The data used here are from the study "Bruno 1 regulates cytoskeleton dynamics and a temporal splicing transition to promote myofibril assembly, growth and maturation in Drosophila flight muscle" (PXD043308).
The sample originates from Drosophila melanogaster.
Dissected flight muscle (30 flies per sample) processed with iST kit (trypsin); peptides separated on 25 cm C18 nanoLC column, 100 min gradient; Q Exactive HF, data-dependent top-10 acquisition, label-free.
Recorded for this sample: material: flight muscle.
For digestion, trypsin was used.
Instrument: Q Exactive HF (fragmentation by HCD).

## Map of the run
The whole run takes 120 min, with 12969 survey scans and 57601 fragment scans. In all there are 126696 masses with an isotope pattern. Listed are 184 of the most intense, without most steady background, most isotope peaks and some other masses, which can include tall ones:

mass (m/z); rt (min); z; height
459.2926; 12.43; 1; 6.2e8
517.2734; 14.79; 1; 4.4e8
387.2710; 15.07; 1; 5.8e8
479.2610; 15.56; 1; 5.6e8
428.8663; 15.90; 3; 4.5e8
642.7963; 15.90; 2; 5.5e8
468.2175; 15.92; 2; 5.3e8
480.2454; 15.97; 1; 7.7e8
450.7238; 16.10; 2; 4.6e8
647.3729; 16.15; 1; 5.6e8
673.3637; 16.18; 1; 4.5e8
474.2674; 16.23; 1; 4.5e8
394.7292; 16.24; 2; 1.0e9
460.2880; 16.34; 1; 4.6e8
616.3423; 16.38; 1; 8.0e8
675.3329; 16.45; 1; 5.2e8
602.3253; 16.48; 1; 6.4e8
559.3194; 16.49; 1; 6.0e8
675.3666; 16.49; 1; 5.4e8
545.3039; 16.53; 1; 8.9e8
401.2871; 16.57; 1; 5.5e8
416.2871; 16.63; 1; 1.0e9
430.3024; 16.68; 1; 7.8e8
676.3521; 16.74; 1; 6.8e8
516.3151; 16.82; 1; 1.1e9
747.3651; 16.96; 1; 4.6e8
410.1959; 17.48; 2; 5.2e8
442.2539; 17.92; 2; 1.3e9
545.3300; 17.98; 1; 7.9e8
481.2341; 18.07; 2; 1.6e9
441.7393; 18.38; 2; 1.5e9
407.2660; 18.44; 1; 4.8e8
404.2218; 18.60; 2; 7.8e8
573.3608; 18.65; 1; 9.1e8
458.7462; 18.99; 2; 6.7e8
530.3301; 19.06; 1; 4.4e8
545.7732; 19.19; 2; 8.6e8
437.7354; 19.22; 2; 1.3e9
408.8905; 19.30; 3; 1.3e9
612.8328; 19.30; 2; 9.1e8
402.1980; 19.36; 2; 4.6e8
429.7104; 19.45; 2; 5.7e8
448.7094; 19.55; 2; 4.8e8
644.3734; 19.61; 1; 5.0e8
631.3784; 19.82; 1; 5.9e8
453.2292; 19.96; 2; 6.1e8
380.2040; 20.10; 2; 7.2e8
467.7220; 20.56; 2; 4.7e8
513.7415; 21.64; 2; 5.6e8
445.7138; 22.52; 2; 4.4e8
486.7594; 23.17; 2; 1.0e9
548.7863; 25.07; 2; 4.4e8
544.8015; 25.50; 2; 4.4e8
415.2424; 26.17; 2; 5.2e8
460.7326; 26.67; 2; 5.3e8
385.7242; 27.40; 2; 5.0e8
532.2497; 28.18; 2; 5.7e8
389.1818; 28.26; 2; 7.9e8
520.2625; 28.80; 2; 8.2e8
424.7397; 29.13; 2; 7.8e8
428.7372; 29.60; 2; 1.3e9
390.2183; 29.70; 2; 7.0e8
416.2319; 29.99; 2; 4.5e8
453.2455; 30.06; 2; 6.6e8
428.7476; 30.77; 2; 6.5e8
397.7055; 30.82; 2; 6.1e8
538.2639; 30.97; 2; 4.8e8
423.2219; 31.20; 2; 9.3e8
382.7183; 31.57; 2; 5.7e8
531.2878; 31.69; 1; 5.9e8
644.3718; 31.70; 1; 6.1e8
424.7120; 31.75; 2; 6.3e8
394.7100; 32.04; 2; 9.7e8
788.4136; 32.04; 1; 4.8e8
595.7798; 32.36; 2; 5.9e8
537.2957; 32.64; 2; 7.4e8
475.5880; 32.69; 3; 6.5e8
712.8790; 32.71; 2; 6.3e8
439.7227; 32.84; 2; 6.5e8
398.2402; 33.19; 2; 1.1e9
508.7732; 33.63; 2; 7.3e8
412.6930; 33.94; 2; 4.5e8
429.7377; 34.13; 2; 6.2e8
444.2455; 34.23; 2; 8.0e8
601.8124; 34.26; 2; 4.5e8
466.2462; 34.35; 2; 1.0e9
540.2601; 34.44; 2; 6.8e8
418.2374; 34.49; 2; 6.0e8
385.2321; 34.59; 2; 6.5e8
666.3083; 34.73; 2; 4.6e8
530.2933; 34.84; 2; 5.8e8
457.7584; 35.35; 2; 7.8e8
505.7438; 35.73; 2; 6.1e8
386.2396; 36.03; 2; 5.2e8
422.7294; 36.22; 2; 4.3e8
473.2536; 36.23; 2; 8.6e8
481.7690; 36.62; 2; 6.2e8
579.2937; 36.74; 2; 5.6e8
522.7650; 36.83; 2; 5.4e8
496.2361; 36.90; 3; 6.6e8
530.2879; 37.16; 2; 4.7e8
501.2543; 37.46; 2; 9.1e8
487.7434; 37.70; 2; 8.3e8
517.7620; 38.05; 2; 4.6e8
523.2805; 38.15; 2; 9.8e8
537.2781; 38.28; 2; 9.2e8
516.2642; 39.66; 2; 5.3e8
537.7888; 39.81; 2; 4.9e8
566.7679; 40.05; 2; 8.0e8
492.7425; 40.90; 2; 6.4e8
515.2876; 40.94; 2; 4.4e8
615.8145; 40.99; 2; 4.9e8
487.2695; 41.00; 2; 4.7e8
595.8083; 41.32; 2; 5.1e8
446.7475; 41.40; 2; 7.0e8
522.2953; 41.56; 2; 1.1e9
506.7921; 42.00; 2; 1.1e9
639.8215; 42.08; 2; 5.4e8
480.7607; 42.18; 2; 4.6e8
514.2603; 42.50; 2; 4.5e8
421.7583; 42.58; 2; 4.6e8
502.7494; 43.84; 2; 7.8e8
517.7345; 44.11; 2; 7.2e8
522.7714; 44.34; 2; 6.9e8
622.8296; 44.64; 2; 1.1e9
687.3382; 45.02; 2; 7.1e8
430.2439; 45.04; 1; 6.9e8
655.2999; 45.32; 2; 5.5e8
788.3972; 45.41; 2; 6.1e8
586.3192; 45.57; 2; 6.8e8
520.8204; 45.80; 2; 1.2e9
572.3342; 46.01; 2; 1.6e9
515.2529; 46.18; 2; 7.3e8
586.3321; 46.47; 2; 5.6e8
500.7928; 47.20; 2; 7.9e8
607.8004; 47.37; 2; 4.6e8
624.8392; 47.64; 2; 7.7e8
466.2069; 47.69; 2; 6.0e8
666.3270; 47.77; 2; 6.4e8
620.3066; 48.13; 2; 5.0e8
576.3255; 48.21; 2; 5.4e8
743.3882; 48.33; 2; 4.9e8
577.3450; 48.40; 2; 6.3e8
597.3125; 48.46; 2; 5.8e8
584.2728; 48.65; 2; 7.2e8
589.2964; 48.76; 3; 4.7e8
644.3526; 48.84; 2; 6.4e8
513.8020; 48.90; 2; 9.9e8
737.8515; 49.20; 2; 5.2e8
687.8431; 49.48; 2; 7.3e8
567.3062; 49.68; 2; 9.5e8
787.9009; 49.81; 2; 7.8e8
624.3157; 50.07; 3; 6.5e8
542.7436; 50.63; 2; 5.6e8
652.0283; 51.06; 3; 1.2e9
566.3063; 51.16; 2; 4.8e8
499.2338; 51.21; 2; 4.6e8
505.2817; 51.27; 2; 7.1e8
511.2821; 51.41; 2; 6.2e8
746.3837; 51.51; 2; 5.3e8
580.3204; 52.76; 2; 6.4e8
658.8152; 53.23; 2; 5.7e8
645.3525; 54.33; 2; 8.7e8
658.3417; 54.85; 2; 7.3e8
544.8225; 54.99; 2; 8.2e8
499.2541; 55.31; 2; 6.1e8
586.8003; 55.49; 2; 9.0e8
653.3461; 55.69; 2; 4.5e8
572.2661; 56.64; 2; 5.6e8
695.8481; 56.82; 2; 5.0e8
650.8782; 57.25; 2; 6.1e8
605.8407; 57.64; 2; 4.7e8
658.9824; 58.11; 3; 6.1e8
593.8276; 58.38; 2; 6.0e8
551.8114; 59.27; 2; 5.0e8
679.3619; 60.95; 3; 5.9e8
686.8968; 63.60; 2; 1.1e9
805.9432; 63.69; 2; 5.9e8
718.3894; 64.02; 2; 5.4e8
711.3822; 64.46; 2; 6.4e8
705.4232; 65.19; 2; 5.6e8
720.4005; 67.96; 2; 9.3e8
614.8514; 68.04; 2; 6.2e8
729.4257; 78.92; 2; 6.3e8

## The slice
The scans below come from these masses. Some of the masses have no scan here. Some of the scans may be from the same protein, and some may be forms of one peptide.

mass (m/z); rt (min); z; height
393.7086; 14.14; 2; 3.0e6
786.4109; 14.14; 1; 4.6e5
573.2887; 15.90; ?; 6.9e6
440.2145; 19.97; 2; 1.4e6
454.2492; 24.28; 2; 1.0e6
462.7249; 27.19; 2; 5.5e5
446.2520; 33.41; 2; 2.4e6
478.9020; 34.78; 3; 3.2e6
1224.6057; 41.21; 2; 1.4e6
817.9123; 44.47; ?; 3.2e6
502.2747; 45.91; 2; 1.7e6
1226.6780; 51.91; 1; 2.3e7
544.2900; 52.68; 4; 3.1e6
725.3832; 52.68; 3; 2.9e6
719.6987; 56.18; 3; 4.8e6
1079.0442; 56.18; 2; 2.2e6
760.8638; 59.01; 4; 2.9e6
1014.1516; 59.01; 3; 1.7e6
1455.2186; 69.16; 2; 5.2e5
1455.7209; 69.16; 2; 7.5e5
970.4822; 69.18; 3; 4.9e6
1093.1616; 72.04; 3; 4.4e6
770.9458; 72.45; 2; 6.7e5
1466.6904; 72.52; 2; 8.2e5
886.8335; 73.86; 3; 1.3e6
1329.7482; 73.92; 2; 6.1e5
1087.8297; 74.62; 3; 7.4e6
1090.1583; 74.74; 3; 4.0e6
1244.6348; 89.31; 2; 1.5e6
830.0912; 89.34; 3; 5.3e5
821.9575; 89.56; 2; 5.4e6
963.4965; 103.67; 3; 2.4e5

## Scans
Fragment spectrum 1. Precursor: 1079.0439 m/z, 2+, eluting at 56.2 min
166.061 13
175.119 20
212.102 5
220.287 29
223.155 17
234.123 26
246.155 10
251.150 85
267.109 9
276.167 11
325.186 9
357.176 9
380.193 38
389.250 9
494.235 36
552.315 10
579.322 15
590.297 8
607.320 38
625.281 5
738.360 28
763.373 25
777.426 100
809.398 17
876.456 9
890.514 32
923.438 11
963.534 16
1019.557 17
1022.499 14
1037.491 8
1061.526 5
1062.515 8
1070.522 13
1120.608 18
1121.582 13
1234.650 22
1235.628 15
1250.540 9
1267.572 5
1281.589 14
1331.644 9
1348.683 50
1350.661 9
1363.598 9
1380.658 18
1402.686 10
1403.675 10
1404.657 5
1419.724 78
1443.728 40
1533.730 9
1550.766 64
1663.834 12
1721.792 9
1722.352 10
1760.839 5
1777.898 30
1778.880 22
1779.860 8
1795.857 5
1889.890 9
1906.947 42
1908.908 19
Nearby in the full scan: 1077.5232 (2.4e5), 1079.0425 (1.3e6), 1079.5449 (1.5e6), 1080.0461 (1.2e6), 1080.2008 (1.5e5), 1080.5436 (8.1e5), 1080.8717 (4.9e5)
Likeliest peptide: LHENLMANNTELPQYLTR
Probability: 0.99
Runners-up: -
Identified fragments:
ion	m/z
y1	175.12
a2	223.16
b2	251.15
HE internal	267.11
y2	276.17
ENL internal	357.18
b3	380.19
y3	389.25
b4	494.24
y4	552.32
a5	579.32
b5-NH3	590.30
b5	607.32
b11-H2O^2	625.28
b6	738.36
y6	777.43
b7	809.40
y7	890.51
b8	923.44
y8	1019.56
y17^2	1022.50
b9	1037.49
precursor-NH3^2	1070.52
y9	1120.61
y10	1234.65
b11-NH3	1250.54
b11	1267.57
y11	1348.68
b12	1380.66
y12-NH3	1402.69
y12	1419.72
y13-NH3	1533.73
y13	1550.77
y14	1663.83
y15	1777.90
y16-NH3	1889.89
y16	1906.95

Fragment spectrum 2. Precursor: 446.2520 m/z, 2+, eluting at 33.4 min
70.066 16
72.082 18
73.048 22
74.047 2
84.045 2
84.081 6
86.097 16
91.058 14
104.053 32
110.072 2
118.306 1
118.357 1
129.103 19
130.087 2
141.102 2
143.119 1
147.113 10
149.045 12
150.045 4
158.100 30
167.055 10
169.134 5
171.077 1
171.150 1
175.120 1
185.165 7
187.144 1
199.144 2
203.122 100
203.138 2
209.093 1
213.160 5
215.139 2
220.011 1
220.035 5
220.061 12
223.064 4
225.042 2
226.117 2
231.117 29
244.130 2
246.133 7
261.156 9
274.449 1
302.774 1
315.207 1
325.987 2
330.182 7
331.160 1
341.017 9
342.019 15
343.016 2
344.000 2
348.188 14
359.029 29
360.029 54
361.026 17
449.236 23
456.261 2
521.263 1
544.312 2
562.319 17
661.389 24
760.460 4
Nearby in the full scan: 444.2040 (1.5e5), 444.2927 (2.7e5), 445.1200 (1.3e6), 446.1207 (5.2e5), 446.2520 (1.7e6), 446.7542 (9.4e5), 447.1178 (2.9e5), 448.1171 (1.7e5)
Likeliest peptide: MVVLTSNK
Probability: 0.99
Runners-up: -
Identified fragments:
ion	m/z
Imm-V	72.08
Imm-K-NH3	84.08
Imm-L/I	86.10
Imm-M	104.05
y1-H2O	129.10
y1-NH3	130.09
y1	147.11
VV-CO internal	171.15
VL-CO internal	185.17
LT-CO internal	187.14
VV internal	199.14
a2	203.12
VL internal	213.16
LT internal	215.14
b2	231.12
y2-NH3	244.13
y2	261.16
b3	330.18
y3-NH3	331.16
y3	348.19
y4	449.24
b5	544.31
y5	562.32
y6	661.39
y7	760.46

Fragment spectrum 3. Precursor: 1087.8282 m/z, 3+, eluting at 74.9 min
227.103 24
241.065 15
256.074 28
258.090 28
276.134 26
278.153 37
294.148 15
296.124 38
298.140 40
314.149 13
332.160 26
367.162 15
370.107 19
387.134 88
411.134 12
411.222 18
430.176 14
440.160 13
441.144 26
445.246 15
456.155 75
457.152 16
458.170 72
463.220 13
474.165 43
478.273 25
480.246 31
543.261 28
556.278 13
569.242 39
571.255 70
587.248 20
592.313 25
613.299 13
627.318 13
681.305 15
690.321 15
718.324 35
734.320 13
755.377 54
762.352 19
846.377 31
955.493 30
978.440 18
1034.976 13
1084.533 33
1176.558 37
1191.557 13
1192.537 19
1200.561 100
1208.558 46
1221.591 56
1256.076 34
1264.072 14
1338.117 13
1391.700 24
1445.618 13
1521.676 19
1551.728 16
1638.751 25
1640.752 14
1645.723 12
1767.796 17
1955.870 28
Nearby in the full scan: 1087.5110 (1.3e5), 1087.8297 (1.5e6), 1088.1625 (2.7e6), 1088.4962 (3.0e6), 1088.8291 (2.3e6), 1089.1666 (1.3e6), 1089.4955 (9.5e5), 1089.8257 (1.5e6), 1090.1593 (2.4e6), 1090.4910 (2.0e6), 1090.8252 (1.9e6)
Likeliest peptide: C[Carbamidomethyl]PESLFQPSFLGMESC[Carbamidomethyl]GIHETVYNSIMK
Probability: 0.99
Runners-up: -
Identified fragments:
ion	m/z
PE internal	227.10
b2	258.09
FQ internal	276.13
y2	278.15
PSF-H2O internal	314.15
PSF internal	332.16
b3	387.13
PSFL internal	445.25
b4-H2O	456.16
b4	474.17
y4	478.27
b5-H2O	569.24
b5	587.25
y5	592.31
b6	734.32
y6	755.38
y8	955.49
y17^2	978.44
y18^2	1034.98
y9	1084.53
y21-H2O^2	1191.56
y21^2	1200.56
y10	1221.59
y22-NH3^2	1256.08
y23^2	1338.12
y12	1391.70
y13	1551.73
y14	1638.75
y15	1767.80
y17	1955.87

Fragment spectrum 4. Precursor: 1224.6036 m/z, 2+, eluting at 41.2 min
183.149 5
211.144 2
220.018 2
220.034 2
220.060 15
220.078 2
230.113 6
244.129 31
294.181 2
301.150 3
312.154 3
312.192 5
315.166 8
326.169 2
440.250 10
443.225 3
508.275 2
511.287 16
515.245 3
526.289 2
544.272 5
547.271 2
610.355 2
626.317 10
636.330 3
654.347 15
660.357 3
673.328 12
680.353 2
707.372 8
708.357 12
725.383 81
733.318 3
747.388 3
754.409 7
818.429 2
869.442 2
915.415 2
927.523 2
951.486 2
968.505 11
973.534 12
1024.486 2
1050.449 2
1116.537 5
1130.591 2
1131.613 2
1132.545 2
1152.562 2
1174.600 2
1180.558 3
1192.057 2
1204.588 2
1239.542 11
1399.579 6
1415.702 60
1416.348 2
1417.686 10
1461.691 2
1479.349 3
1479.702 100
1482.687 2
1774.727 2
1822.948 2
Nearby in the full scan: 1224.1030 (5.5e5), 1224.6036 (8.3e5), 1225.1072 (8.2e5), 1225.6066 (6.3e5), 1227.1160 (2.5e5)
Likeliest peptide: no peptide assigned

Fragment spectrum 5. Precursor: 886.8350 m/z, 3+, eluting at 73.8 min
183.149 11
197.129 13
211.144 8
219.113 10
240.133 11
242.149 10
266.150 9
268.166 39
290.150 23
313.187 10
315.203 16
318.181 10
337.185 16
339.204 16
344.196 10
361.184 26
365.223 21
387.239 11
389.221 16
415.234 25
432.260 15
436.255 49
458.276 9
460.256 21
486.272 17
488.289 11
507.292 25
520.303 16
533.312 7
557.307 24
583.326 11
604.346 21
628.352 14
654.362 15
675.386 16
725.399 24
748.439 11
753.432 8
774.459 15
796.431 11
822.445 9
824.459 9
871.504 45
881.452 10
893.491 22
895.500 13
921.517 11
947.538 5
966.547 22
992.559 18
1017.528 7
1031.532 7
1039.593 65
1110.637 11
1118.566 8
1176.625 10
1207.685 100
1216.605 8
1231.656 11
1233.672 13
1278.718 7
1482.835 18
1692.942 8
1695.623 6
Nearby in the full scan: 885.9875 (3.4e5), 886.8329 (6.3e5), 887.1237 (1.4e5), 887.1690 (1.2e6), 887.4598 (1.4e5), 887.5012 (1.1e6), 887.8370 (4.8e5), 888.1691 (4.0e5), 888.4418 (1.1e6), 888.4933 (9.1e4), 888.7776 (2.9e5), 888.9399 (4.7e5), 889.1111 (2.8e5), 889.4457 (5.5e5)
Likeliest peptide: VAFAAPAPVAAPLGFAPAPAPVAFAAPAK
Probability: 0.99
Runners-up: -
Identified fragments:
ion	m/z
PL-CO internal	183.15
PV internal	197.13
PL internal	211.14
AF internal	219.11
AAP internal	240.13
VAA internal	242.15
PAP internal	266.15
APV internal	268.17
AFA internal	290.15
y3	315.20
b3	318.18
APAP internal	337.19
APVA internal	339.20
AFAA internal	361.18
b4	389.22
PLGF internal	415.23
a5	432.26
y9^2	436.26
b5	460.26
PLGFA internal	486.27
PAPVAA internal	507.29
y11^2	520.30
PAPAPV internal	533.31
b6	557.31
PLGFAP internal	583.33
y6	604.35
b7	628.35
y7	675.39
b8	725.40
y8	774.46
b9	824.46
y9	871.50
b10	895.50
b11	966.55
y11	1039.59
y12	1110.64
y13	1207.69
y14	1278.72
y16	1482.84
y18	1692.94

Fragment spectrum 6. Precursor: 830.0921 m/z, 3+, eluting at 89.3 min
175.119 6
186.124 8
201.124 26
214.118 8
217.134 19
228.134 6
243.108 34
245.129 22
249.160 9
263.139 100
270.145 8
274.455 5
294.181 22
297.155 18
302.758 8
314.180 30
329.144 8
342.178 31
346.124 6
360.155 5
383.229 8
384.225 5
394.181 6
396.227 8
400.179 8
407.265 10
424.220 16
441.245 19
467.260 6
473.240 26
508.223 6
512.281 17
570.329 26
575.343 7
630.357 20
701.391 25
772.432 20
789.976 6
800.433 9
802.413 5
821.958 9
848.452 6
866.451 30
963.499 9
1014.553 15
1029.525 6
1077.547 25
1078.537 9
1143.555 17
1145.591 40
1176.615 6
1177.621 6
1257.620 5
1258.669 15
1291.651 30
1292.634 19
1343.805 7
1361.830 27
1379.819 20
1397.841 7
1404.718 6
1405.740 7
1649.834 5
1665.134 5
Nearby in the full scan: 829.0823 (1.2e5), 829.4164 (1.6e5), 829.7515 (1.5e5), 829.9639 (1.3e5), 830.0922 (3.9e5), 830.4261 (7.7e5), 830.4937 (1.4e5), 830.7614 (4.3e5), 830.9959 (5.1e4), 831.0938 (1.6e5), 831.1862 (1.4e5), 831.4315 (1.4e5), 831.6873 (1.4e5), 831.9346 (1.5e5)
Likeliest peptide: GANVVAVNDPFIDVNYMVYLFK
Probability: 0.99
Runners-up: -
Identified fragments:
ion	m/z
b3	243.11
y2	294.18
a4	314.18
VND internal	329.14
b4	342.18
DPF internal	360.16
ANVV internal	384.23
YMV internal	394.18
AVND internal	400.18
y3	407.27
b5-NH3	424.22
b5	441.25
DPFI internal	473.24
VNYM internal	508.22
b6	512.28
y4	570.33
y6	800.43
y7	963.50
y8	1077.55
y9	1176.62
y9 M+1	1177.62
y10	1291.65
y11	1404.72

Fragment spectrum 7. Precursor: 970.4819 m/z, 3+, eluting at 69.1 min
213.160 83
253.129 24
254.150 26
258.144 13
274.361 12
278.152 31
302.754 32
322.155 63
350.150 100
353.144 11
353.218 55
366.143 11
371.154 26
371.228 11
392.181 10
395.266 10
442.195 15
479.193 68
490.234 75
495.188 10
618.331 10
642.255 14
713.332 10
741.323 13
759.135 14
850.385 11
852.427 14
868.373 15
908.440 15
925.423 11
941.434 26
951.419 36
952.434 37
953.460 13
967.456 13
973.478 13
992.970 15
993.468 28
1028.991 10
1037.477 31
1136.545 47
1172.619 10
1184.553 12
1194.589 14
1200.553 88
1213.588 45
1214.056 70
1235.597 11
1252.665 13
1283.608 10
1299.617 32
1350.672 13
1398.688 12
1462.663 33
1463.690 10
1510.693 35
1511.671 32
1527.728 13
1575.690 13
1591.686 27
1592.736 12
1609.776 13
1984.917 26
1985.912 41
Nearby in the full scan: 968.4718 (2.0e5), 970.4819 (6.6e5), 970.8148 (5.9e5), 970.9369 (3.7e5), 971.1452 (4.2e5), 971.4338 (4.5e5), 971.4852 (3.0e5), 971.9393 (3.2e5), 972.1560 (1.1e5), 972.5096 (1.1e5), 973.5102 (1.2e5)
Likeliest peptide: VIISAPSADAPMFVC[Carbamidomethyl]GVNLDAYKPDMK
Probability: 0.90
Runners-up: -
Identified fragments:
ion	m/z
b2	213.16
y2	278.15
PSAD internal	371.15
b4-H2O	395.27
PSADA internal	442.20
y4	490.23
y5	618.33
y7	852.43
y8	967.46
y17^2	992.97
y17^2 M+1	993.47
y10	1194.59
y24-H2O^2	1283.61
y12	1350.67
y13	1510.69
y14-NH3	1592.74
y14	1609.78
y17	1984.92
y17 M+1	1985.91
Probably mixed in: YWEYVYEDSM[Oxidation]DLIAK, charge 2, m/z 970.93; its peaks: b2 350.15, b3 479.19, b4 642.26, b5 741.32, y8 908.44, y9 1037.48, y10 1200.55, y11 1299.62

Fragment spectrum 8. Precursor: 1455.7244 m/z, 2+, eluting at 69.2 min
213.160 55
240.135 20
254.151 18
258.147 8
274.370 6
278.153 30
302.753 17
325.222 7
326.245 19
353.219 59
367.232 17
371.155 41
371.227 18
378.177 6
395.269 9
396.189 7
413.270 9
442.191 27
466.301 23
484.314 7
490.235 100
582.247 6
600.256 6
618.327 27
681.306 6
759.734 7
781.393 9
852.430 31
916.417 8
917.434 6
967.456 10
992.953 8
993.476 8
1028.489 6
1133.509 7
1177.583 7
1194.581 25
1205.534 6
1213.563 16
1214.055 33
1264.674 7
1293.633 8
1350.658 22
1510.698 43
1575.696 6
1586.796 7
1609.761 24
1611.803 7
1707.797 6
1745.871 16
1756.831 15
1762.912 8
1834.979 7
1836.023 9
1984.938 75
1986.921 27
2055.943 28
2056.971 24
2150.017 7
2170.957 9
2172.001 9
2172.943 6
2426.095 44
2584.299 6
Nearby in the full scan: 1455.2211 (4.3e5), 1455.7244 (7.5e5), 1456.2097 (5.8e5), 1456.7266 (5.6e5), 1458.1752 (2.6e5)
Likeliest peptide: VIISAPSADAPMFVC[Carbamidomethyl]GVNLDAYKPDMK selected as M+1
Probability: 0.99
Runners-up: -
Identified fragments:
ion	m/z
b2	213.16
y2	278.15
b3	326.25
PSAD internal	371.16
b4-H2O	395.27
b4	413.27
PSADA internal	442.19
b5-H2O	466.30
b5	484.31
y4	490.24
y5	618.33
y6	781.39
y7	852.43
y8	967.46
y17^2	992.95
y18^2	1028.49
y10	1194.58
y22^2	1213.56
y22^2 M+1	1214.06
y11	1293.63
y12	1350.66
y13	1510.70
y14	1609.76
y15	1756.83
y17	1984.94
y18	2055.94
y19	2170.96
y22	2426.10

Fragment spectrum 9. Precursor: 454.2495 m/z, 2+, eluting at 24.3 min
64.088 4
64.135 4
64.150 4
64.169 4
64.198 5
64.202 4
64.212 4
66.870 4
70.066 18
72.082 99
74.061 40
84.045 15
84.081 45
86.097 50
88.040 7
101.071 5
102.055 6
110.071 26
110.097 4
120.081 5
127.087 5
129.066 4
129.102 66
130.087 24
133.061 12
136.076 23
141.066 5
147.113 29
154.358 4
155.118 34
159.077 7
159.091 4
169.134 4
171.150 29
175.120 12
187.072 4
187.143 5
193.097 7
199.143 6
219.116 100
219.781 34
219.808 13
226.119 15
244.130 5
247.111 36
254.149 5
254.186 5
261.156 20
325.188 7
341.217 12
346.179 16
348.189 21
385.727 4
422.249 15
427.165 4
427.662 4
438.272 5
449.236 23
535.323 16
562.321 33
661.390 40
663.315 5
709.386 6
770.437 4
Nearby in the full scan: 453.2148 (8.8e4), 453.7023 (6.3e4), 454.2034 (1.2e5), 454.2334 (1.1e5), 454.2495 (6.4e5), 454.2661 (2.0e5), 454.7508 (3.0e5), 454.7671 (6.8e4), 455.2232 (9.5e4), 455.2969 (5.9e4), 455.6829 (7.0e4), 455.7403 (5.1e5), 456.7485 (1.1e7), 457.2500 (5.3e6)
Compared with scan 2, this peptide measures about 16.00 Da heavier. The peaks in common include that scan's y1, y2, y3, y4, y5 and y6. Shifted by that mass: that scan's b2 to 247.11, b3 to 346.18.
Likeliest peptide: M[Oxidation]VVLTSNK
Probability: 0.99
Runners-up: -
Identified fragments:
ion	m/z
Imm-V	72.08
Imm-T	74.06
Imm-K-NH3	84.08
Imm-L/I	86.10
y1-H2O	129.10
y1-NH3	130.09
y1	147.11
a2	219.12
y2-NH3	244.13
b2	247.11
y2	261.16
b3	346.18
y3	348.19
precursor-CH4SO^2	422.25
y4	449.24
y5	562.32
y6	661.39
Probably mixed in: VVSSPPPPK, charge 2, m/z 454.27; its peaks: b2 199.14, y3 341.22, y4 438.27, y5 535.32, y7 709.39

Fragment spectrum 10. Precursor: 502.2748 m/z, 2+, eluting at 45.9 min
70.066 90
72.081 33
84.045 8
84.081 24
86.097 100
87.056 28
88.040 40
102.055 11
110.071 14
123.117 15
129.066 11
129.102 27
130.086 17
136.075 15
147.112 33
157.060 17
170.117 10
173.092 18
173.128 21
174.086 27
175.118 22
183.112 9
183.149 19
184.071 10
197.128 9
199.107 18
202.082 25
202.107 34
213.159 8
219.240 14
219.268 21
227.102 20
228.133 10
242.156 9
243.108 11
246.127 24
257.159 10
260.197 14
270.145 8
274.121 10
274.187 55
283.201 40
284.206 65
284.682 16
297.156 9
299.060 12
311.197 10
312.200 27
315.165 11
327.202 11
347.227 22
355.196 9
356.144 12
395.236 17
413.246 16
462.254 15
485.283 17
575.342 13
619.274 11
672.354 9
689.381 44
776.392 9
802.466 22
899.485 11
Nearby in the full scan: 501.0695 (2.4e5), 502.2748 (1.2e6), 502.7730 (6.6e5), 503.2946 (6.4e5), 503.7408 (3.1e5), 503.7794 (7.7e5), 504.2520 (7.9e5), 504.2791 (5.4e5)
Likeliest peptide: NSLSPKTEK
Probability: 0.30
Runners-up: something unlisted (0.70)
Identified fragments:
ion	m/z
Imm-P	70.07
Imm-E-H2O	84.05
Imm-K-NH3	84.08
Imm-L/I	86.10
a1	87.06
Imm-E	102.06
y1-H2O	129.10
y1-NH3	130.09
y1	147.11
a2	174.09
b2-H2O	184.07
b2	202.08
b3-H2O	297.16
b3	315.17
PKT internal	327.20
y6-NH3	672.35
y6	689.38
y7	802.47

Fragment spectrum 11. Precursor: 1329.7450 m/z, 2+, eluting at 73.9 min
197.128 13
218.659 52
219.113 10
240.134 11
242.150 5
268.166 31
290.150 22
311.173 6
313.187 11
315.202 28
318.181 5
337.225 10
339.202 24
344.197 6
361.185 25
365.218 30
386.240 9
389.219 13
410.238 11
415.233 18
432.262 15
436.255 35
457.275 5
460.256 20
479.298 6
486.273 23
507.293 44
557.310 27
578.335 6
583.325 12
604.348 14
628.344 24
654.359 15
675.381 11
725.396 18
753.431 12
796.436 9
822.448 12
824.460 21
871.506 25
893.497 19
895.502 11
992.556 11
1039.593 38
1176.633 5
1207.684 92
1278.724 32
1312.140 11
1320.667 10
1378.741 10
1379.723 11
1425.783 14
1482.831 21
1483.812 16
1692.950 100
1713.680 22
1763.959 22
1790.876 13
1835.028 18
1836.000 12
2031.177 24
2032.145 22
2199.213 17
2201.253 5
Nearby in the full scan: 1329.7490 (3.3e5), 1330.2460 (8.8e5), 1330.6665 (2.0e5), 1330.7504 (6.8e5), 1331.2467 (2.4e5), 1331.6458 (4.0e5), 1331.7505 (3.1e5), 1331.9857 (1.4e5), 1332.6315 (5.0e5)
The same neutral mass as scan 5, in a different charge state and at about the same time. Recurring here: that scan's y6, y7, y9, y11, y13, y14, y16 and y18.
Likeliest peptide: VAFAAPAPVAAPLGFAPAPAPVAFAAPAK
Probability: 0.99
Runners-up: -
Identified fragments:
ion	m/z
PV internal	197.13
AF internal	219.11
AAP internal	240.13
VAA internal	242.15
APV internal	268.17
AFA internal	290.15
AAPA internal	311.17
y3	315.20
b3	318.18
APVA internal	339.20
AFAA internal	361.19
PAPV internal	365.22
y4	386.24
b4	389.22
PLGF internal	415.23
a5	432.26
PAPVA internal	436.26
y5	457.28
b5	460.26
PLGFA internal	486.27
PAPVAA internal	507.29
b6	557.31
PLGFAP internal	583.33
y6	604.35
b7	628.34
y7	675.38
b8	725.40
b9	824.46
y9	871.51
b10	895.50
y11	1039.59
y13	1207.68
y14	1278.72
y15	1425.78
y16	1482.83
y18	1692.95
y19	1763.96
y20	1835.03
y22	2031.18
y24	2199.21

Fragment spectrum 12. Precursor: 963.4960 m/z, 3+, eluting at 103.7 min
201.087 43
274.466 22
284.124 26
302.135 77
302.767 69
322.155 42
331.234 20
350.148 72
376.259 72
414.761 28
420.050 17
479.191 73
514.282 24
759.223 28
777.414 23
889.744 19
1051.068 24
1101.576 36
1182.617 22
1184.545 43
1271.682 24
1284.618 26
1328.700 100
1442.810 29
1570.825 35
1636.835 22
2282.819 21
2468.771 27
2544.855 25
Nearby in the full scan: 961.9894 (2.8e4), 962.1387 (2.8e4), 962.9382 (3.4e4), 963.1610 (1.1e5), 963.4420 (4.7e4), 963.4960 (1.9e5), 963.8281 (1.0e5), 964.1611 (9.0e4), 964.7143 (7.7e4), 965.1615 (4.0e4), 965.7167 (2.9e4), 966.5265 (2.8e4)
Likeliest peptide: AETMQNIESTIVELGGIFQQLAHMVK selected as M+1
Probability: 0.85
Runners-up: something unlisted (0.15)
Identified fragments:
ion	m/z
b2	201.09
b3-H2O	284.12
b3	302.14
y4	514.28
y14-NH3^2	777.41
y9	1101.58
y11	1271.68
y12	1328.70
y14	1570.83

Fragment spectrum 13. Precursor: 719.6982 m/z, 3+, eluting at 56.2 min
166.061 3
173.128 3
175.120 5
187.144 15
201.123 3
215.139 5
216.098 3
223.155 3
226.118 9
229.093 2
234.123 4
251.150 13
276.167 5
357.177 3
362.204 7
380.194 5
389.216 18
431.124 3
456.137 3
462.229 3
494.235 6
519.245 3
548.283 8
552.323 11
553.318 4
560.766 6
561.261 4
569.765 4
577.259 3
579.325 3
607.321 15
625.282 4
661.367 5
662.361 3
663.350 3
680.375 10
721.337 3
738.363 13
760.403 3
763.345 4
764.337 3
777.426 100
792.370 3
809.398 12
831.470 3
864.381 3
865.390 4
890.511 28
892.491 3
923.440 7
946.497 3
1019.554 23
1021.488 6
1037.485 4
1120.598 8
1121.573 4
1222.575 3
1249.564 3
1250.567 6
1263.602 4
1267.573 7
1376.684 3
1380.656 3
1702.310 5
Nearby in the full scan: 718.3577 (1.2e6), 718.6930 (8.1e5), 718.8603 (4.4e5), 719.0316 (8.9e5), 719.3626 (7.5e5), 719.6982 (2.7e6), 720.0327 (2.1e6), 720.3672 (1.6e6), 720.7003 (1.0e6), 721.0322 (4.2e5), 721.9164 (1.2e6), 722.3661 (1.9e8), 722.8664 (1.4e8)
Same neutral mass as scan 1, at another charge and at about the same time. Recurring here: that scan's b12, y1, y2, y4, y6, y7, y8 and y9.
Likeliest peptide: LHENLMANNTELPQYLTR
Probability: 0.99
Runners-up: -
Identified fragments:
ion	m/z
y1	175.12
LT-CO internal	187.14
LT internal	215.14
NT internal	216.10
a2	223.16
PQ internal	226.12
NN internal	229.09
b2	251.15
y2	276.17
ENL internal	357.18
b3	380.19
y6^2	389.22
b8^2	462.23
b4	494.24
b9^2	519.25
y4	552.32
b10-H2O^2	560.77
b10-NH3^2	561.26
b10^2	569.77
a5	579.33
b5	607.32
b11-H2O^2	625.28
y5-H2O	662.36
y5-NH3	663.35
y5	680.38
b6-NH3	721.34
b6	738.36
y6-NH3	760.40
y6	777.43
b7-NH3	792.37
b7	809.40
y7	890.51
b8	923.44
y8	1019.55
b9	1037.49
y9	1120.60
b11-H2O	1249.56
b11	1267.57
b12	1380.66

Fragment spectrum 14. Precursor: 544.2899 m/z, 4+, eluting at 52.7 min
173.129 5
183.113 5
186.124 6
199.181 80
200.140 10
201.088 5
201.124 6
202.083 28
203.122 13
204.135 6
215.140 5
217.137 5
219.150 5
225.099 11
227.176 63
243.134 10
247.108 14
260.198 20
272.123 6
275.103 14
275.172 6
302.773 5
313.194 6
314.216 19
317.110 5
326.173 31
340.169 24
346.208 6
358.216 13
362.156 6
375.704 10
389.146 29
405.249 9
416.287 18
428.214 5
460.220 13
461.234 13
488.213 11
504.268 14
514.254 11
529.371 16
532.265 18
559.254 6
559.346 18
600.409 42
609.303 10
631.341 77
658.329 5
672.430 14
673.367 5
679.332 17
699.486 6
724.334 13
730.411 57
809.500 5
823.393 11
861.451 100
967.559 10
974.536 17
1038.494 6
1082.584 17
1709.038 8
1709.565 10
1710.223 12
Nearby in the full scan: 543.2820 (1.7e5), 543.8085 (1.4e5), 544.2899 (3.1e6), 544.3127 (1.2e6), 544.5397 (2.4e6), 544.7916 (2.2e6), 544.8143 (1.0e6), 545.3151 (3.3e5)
Likeliest peptide: GLHSHFVSNIDGTHLAEVLK
Probability: 0.90
Runners-up: -
Identified fragments:
ion	m/z
y2	260.20
b6^2	340.17
y7^2	405.25
a5	504.27
b5-H2O	514.25
b5	532.27
y5	559.35
y6	672.43
b6	679.33
y9	967.56
y10	1082.58

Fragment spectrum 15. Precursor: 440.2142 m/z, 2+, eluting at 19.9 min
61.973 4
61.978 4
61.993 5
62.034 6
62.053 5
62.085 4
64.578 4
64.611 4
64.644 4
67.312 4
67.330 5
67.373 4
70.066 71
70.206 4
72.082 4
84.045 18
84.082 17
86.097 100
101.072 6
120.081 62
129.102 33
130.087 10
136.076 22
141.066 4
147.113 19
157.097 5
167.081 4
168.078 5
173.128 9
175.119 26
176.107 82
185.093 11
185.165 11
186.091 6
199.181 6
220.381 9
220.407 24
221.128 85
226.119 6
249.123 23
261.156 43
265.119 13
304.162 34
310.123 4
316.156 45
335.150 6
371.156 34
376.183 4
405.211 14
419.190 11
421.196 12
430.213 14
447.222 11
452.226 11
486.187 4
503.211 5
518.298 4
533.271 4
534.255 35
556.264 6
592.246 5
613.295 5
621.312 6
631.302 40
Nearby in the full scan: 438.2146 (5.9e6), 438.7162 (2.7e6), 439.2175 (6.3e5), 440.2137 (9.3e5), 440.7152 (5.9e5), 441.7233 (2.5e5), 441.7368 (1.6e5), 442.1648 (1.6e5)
Likeliest peptide: FTPSADNK
Probability: 0.99
Runners-up: -
Identified fragments:
ion	m/z
Imm-P	70.07
Imm-K-NH3	84.08
Imm-F	120.08
y1-H2O	129.10
y1-NH3	130.09
y1	147.11
PS-CO internal	157.10
PS-H2O internal	167.08
PS internal	185.09
a2	221.13
b2	249.12
y2	261.16
y6^2	316.16
PSAD internal	371.16
y3	376.18
y4	447.22
y5	534.26
y6-H2O	613.30
y6	631.30

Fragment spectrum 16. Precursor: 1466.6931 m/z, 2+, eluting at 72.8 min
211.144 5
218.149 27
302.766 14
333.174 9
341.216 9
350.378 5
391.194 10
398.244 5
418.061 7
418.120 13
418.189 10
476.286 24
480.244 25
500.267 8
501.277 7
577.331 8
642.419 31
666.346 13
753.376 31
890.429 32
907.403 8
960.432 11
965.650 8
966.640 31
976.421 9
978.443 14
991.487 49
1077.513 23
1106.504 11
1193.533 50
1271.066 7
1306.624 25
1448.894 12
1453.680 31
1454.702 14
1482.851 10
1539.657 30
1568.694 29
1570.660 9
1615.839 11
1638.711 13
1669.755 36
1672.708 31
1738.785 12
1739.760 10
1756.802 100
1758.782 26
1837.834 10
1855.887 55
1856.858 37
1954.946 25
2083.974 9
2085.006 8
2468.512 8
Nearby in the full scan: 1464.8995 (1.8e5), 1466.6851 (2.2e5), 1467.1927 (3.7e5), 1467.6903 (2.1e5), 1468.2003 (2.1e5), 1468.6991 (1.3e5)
Likeliest peptide: GILGYTDEEVVSTDFLSDTHSSVFDAK
Probability: 0.99
Runners-up: -
Identified fragments:
ion	m/z
y2	218.15
y3	333.17
b4	341.22
y4	480.24
y6	666.35
y7	753.38
y8	890.43
b9-H2O	960.43
b9	978.44
y9	991.49
b10	1077.51
y10	1106.50
y11	1193.53
y12	1306.62
y13	1453.68
y14	1568.69
y15	1669.76
y16-H2O	1738.79
y16-NH3	1739.76
y16	1756.80
y17-H2O	1837.83
y17	1855.89
y18	1954.95
y19	2083.97

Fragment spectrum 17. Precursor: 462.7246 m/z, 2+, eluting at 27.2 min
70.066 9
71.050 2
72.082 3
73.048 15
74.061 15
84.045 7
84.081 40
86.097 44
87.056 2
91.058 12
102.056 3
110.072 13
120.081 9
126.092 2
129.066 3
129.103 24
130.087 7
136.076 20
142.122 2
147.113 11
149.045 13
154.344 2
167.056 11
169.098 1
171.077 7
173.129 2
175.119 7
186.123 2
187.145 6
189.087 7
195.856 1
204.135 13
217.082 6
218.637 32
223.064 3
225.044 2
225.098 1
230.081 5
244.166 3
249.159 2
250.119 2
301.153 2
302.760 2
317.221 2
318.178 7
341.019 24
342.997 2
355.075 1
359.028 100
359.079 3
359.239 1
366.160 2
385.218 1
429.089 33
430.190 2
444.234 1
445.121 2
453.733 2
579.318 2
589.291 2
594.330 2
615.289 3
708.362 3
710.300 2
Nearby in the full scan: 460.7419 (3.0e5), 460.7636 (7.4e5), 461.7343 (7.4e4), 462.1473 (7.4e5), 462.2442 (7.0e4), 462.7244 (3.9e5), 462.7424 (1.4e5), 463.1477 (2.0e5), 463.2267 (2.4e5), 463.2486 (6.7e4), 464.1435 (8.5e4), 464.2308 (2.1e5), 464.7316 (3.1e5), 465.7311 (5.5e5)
Likeliest peptide: TDNYLNGK
Probability: 0.99
Runners-up: -
Identified fragments:
ion	m/z
a1	74.06
Imm-K-NH3	84.08
Imm-L/I	86.10
Imm-N	87.06
y1-H2O	129.10
y1-NH3	130.09
Imm-Y	136.08
y1	147.11
y2-H2O	186.12
a2	189.09
y2	204.14
b2	217.08
y3-NH3	301.15
y3	318.18
y5	594.33
y6	708.36

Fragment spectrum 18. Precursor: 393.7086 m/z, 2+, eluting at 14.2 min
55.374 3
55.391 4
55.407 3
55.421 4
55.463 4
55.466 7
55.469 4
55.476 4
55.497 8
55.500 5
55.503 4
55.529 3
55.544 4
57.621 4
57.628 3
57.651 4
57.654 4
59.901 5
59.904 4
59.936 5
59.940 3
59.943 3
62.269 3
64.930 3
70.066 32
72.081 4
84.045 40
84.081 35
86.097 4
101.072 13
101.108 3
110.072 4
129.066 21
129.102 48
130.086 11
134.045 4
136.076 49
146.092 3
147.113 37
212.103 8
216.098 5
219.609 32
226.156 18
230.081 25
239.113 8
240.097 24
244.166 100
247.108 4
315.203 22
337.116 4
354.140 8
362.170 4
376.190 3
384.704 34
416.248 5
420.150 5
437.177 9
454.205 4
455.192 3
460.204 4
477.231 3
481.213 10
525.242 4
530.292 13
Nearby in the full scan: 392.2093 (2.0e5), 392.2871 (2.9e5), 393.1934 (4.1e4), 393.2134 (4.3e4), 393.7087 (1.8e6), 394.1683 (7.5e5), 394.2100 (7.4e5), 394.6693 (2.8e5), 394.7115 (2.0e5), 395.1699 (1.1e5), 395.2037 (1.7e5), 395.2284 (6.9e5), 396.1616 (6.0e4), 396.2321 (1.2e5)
Likeliest peptide: QQNTAPK
Probability: 0.99
Runners-up: -
Identified fragments:
ion	m/z
Imm-P	70.07
Imm-Q-NH3	84.05
Imm-K-NH3	84.08
a1	101.07
Imm-K	101.11
y1-H2O	129.10
y1-NH3	130.09
y1	147.11
NT internal	216.10
y2-H2O	226.16
b2-H2O	239.11
b2-NH3	240.10
y2	244.17
y3	315.20
b3-NH3	354.14
precursor-H2O^2	384.70
y4	416.25
b4-H2O	454.21
b4-NH3	455.19
b5-H2O	525.24
y5	530.29

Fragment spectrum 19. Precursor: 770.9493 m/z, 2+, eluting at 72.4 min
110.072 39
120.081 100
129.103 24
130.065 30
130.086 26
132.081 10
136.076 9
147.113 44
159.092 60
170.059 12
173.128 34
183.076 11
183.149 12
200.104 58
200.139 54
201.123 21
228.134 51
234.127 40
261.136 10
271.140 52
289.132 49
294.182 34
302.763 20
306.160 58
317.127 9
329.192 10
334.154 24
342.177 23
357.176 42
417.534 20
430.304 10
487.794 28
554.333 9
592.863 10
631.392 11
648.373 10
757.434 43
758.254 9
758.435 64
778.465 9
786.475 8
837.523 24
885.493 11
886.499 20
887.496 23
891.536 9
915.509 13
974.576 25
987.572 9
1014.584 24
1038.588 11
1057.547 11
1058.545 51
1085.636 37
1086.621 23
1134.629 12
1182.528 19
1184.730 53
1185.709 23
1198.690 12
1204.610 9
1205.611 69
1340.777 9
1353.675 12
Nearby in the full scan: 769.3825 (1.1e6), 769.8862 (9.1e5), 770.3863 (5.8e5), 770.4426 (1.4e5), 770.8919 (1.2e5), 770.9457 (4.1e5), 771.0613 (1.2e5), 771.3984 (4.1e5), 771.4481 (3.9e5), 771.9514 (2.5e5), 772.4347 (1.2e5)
Likeliest peptide: NLEPIHGLIFLFK
Probability: 0.99
Runners-up: -
Identified fragments:
ion	m/z
Imm-H	110.07
Imm-F	120.08
y1-H2O	129.10
y1-NH3	130.09
y1	147.11
a2	200.14
b2	228.13
y2	294.18
b3	357.18
y8^2	487.79
y4	554.33
y10^2	592.86
PIHGLI internal	631.39
y11-H2O^2	648.37
y7	837.52
y8	974.58
b10	1134.63
Probably mixed in: WFFGDQPIAFGPR, charge 2, m/z 769.38; its peaks: y3 329.19, b2 334.15, y7 757.43, y8 885.49, y10 1057.55, y11 1204.61

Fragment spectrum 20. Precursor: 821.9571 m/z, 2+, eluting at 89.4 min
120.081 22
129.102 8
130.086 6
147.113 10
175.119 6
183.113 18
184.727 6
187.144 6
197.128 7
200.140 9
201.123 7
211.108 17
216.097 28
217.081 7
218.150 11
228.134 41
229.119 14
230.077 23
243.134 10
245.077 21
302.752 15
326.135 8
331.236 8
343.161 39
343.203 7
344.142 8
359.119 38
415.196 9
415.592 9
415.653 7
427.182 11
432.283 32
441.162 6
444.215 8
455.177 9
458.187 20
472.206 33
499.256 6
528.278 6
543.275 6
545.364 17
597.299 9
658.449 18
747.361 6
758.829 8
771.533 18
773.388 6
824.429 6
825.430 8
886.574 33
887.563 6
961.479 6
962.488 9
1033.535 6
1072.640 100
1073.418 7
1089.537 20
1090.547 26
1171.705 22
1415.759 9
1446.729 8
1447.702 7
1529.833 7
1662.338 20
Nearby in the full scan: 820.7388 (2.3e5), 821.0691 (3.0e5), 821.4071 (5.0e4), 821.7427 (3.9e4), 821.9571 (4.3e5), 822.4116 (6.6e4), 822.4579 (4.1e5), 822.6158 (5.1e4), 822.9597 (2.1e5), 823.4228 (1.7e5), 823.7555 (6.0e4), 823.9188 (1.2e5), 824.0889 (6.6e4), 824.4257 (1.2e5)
Likeliest peptide: INDEVWDLLLTLAK
Probability: 0.99
Runners-up: -
Identified fragments:
ion	m/z
y1-H2O	129.10
y1-NH3	130.09
y1	147.11
a2	200.14
y2-NH3	201.12
b2-NH3	211.11
DE-CO internal	217.08
y2	218.15
b2	228.13
EV internal	229.12
ND internal	230.08
DE internal	245.08
b3-NH3	326.14
y3	331.24
b3	343.16
NDE internal	359.12
EVW internal	415.20
y4	432.28
b4-NH3	455.18
NDEV internal	458.19
b4	472.21
WDLL internal	528.28
y5	545.36
y6	658.45
y7	771.53
y8	886.57
y9	1072.64
y10	1171.71
y12	1415.76
y13	1529.83
Probably mixed in: SQTDLELEVENLGAHLNAYTSR, charge 3, m/z 820.74; its peaks: y1 175.12, b2 216.10, y5 597.30, y7 824.43, y8 961.48, y10 1089.54

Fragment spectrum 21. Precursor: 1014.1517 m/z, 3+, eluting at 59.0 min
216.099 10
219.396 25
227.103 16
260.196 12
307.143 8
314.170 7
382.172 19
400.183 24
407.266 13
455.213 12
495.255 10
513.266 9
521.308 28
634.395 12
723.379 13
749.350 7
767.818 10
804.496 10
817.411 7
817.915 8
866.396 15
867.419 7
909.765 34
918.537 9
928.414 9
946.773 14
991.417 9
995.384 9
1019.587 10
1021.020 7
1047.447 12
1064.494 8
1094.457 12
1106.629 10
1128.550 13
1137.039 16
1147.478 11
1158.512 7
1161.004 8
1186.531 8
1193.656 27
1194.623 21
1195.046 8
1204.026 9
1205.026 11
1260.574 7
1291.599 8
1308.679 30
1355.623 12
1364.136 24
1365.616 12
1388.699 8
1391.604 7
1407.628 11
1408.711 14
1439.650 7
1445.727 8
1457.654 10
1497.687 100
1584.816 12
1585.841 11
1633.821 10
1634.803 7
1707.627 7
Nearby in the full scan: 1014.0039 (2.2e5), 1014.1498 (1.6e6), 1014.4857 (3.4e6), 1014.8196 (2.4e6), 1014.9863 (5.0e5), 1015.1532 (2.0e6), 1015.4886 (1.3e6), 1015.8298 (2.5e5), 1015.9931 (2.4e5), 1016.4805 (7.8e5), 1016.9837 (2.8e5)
Likeliest peptide: AIEPELDHC[Carbamidomethyl]NEVSTHDSSTNGLINFIK
Probability: 0.99
Runners-up: -
Identified fragments:
ion	m/z
y2	260.20
b3	314.17
y3	407.27
PELD internal	455.21
y4	521.31
y5	634.40
y13^2	723.38
y7	804.50
y15^2	817.41
y15^2 M+1	817.92
y24^3	909.77
y8	918.54
y9	1019.59
b9-H2O	1047.45
y10	1106.63
y20^2	1137.04
b21^2	1147.48
y11	1193.66
b22^2	1204.03
b23^2	1260.57
y12	1308.68
y24-NH3^2	1355.62
y24^2	1364.14
b12	1407.63
y13	1445.73
y15	1633.82

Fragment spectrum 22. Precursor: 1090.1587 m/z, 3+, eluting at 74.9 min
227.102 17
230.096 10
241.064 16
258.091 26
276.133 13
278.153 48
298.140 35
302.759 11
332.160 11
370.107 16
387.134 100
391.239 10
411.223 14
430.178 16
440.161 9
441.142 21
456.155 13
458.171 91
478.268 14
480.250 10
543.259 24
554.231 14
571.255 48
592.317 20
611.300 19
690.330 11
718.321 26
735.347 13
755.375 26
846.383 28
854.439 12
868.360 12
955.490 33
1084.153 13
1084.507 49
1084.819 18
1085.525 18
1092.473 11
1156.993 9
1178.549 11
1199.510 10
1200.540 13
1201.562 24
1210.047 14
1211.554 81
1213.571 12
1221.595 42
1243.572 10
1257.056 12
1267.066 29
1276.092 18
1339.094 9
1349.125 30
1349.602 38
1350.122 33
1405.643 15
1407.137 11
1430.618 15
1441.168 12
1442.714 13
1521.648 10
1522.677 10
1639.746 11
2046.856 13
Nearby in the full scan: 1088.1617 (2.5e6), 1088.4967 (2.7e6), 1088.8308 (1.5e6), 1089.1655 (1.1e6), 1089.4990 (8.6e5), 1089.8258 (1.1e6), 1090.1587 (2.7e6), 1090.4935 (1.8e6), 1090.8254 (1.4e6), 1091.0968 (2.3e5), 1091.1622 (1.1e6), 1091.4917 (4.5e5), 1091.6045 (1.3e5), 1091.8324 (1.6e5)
Likeliest peptide: C[Carbamidomethyl]PESLFQPSFLGM[Oxidation]ESC[Trioxidation]GIHETVYNSIMK
Probability: 0.30
Runners-up: something unlisted (0.70)
Identified fragments:
ion	m/z
a2	230.10
b2	258.09
y2	278.15
PSF internal	332.16
b3	387.13
y3	391.24
b4-H2O	456.16
y4	478.27
y5	592.32
y10^2	611.30
y6	755.38
y7	854.44
y8	955.49
precursor-H2O^3	1084.15
y10	1221.60

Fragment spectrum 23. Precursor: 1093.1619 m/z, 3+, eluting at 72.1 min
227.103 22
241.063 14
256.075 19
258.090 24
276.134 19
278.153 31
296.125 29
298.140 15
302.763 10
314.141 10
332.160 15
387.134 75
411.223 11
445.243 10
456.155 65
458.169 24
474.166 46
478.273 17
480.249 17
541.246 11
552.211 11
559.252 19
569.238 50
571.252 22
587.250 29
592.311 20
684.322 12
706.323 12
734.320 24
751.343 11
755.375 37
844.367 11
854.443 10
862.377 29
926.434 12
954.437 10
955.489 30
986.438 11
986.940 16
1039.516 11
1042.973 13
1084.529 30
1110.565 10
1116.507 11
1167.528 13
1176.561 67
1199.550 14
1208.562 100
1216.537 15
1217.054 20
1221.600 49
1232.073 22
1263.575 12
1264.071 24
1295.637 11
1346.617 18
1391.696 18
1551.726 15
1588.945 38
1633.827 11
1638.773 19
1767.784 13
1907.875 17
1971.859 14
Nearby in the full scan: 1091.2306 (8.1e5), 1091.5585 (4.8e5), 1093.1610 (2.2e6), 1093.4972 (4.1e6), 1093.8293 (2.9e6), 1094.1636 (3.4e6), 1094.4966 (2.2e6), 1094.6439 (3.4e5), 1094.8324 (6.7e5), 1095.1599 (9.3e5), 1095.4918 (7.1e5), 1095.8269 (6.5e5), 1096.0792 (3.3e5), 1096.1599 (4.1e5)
Relative to scan 3, the neutral mass is about 16.00 Da heavier. Shared peaks include that scan's y6, y8, y9, y10, y12, y13, y14 and y15. Moved by the same mass, divided by the ion's charge: that scan's y17 to 1971.86, y17^2 to 986.44, y18^2 to 1042.97, y21^2 to 1208.56.
Likeliest peptide: C[Carbamidomethyl]PESLFQPSFLGM[Oxidation]ESC[Carbamidomethyl]GIHETVYNSIMK
Probability: 0.99
Runners-up: -
Identified fragments:
ion	m/z
PE internal	227.10
b2	258.09
FQ internal	276.13
y2	278.15
PSF internal	332.16
b3	387.13
PSFL internal	445.24
b4-H2O	456.16
b4	474.17
y4	478.27
a5	559.25
b5-H2O	569.24
b5	587.25
y5	592.31
a6	706.32
b6	734.32
y6	755.38
b7-H2O	844.37
y7	854.44
b7	862.38
y17-CH4SO^2	954.44
y8	955.49
y17^2	986.44
y17^2 M+1	986.94
y18^2	1042.97
y9	1084.53
y19^2	1116.51
y21-H2O^2	1199.55
y21^2	1208.56
y10	1221.60
y22-H2O^2	1263.58
y22-NH3^2	1264.07
b12-NH3	1346.62
y12	1391.70
y13	1551.73
y14	1638.77
y15	1767.78
y17	1971.86

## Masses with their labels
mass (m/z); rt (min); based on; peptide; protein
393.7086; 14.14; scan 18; QQNTAPK; vig
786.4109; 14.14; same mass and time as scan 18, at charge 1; QQNTAPK; vig
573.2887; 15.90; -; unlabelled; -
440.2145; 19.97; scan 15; FTPSADNK; vig
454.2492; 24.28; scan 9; M[Oxidation]VVLTSNK; vig
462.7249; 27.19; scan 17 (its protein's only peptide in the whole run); TDNYLNGK; AMPdeam (rests on one peptide)
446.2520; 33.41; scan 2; MVVLTSNK; vig
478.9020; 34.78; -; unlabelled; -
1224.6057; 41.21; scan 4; unlabelled; -
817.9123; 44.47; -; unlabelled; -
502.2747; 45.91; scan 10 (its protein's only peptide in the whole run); NSLSPKTEK (only a guess); SD03344p (Q8IGB0), if the peptide is right (rests on one peptide)
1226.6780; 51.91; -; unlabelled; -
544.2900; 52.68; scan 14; GLHSHFVSNIDGTHLAEVLK; Pgi
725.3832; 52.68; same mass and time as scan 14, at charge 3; GLHSHFVSNIDGTHLAEVLK; Pgi
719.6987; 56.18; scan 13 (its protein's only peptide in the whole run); LHENLMANNTELPQYLTR; Vha44 (rests on one peptide)
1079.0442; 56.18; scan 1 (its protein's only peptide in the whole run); LHENLMANNTELPQYLTR; Vha44 (rests on one peptide)
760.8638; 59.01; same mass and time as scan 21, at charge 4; AIEPELDHC[Carbamidomethyl]NEVSTHDSSTNGLINFIK; Pgi
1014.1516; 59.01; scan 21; AIEPELDHC[Carbamidomethyl]NEVSTHDSSTNGLINFIK; Pgi
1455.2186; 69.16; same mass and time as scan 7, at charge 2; VIISAPSADAPMFVC[Carbamidomethyl]GVNLDAYKPDMK; Gapdh2
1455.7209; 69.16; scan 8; VIISAPSADAPMFVC[Carbamidomethyl]GVNLDAYKPDMK selected as M+1; Gapdh2
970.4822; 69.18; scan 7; VIISAPSADAPMFVC[Carbamidomethyl]GVNLDAYKPDMK; Gapdh2
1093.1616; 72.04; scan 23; C[Carbamidomethyl]PESLFQPSFLGM[Oxidation]ESC[Carbamidomethyl]GIHETVYNSIMK; Act87E (or a close relative)
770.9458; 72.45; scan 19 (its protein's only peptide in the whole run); NLEPIHGLIFLFK; Uch-L5 (rests on one peptide)
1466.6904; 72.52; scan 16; GILGYTDEEVVSTDFLSDTHSSVFDAK; Gapdh2
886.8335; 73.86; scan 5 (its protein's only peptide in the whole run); VAFAAPAPVAAPLGFAPAPAPVAFAAPAK; RE26528p (Q8SWS3) (rests on one peptide)
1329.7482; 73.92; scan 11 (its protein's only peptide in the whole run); VAFAAPAPVAAPLGFAPAPAPVAFAAPAK; RE26528p (Q8SWS3) (rests on one peptide)
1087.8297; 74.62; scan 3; C[Carbamidomethyl]PESLFQPSFLGMESC[Carbamidomethyl]GIHETVYNSIMK; Act87E (or a close relative)
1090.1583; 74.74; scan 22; C[Carbamidomethyl]PESLFQPSFLGM[Oxidation]ESC[Trioxidation]GIHETVYNSIMK (only a guess); Act87E (or a close relative), if the peptide is right
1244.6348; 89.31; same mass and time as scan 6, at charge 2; GANVVAVNDPFIDVNYMVYLFK; Gapdh2
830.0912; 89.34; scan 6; GANVVAVNDPFIDVNYMVYLFK; Gapdh2
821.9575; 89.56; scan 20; INDEVWDLLLTLAK; Pgi
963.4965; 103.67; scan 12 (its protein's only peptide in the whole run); AETMQNIESTIVELGGIFQQLAHMVK selected as M+1; Syx5 (rests on one peptide)

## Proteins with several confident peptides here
- Scans 2, 9, 15 and 18: 3 peptides of LD07162p (vig, Q9V426). These scans cover residues 100-107, 329-336 and 473-479 of its 490 residues.
- Scans 6, 7, 8 and 16: 3 peptides of Glyceraldehyde-3-phosphate dehydrogenase 2 (Gapdh2, P07487). These scans cover residues 24-45, 116-142 and 269-295 of its 332 residues.
- Scans 14, 20 and 21: 3 peptides of Glucose-6-phosphate isomerase (Pgi, P52029). These scans cover residues 65-78, 182-201 and 528-554 of its 558 residues.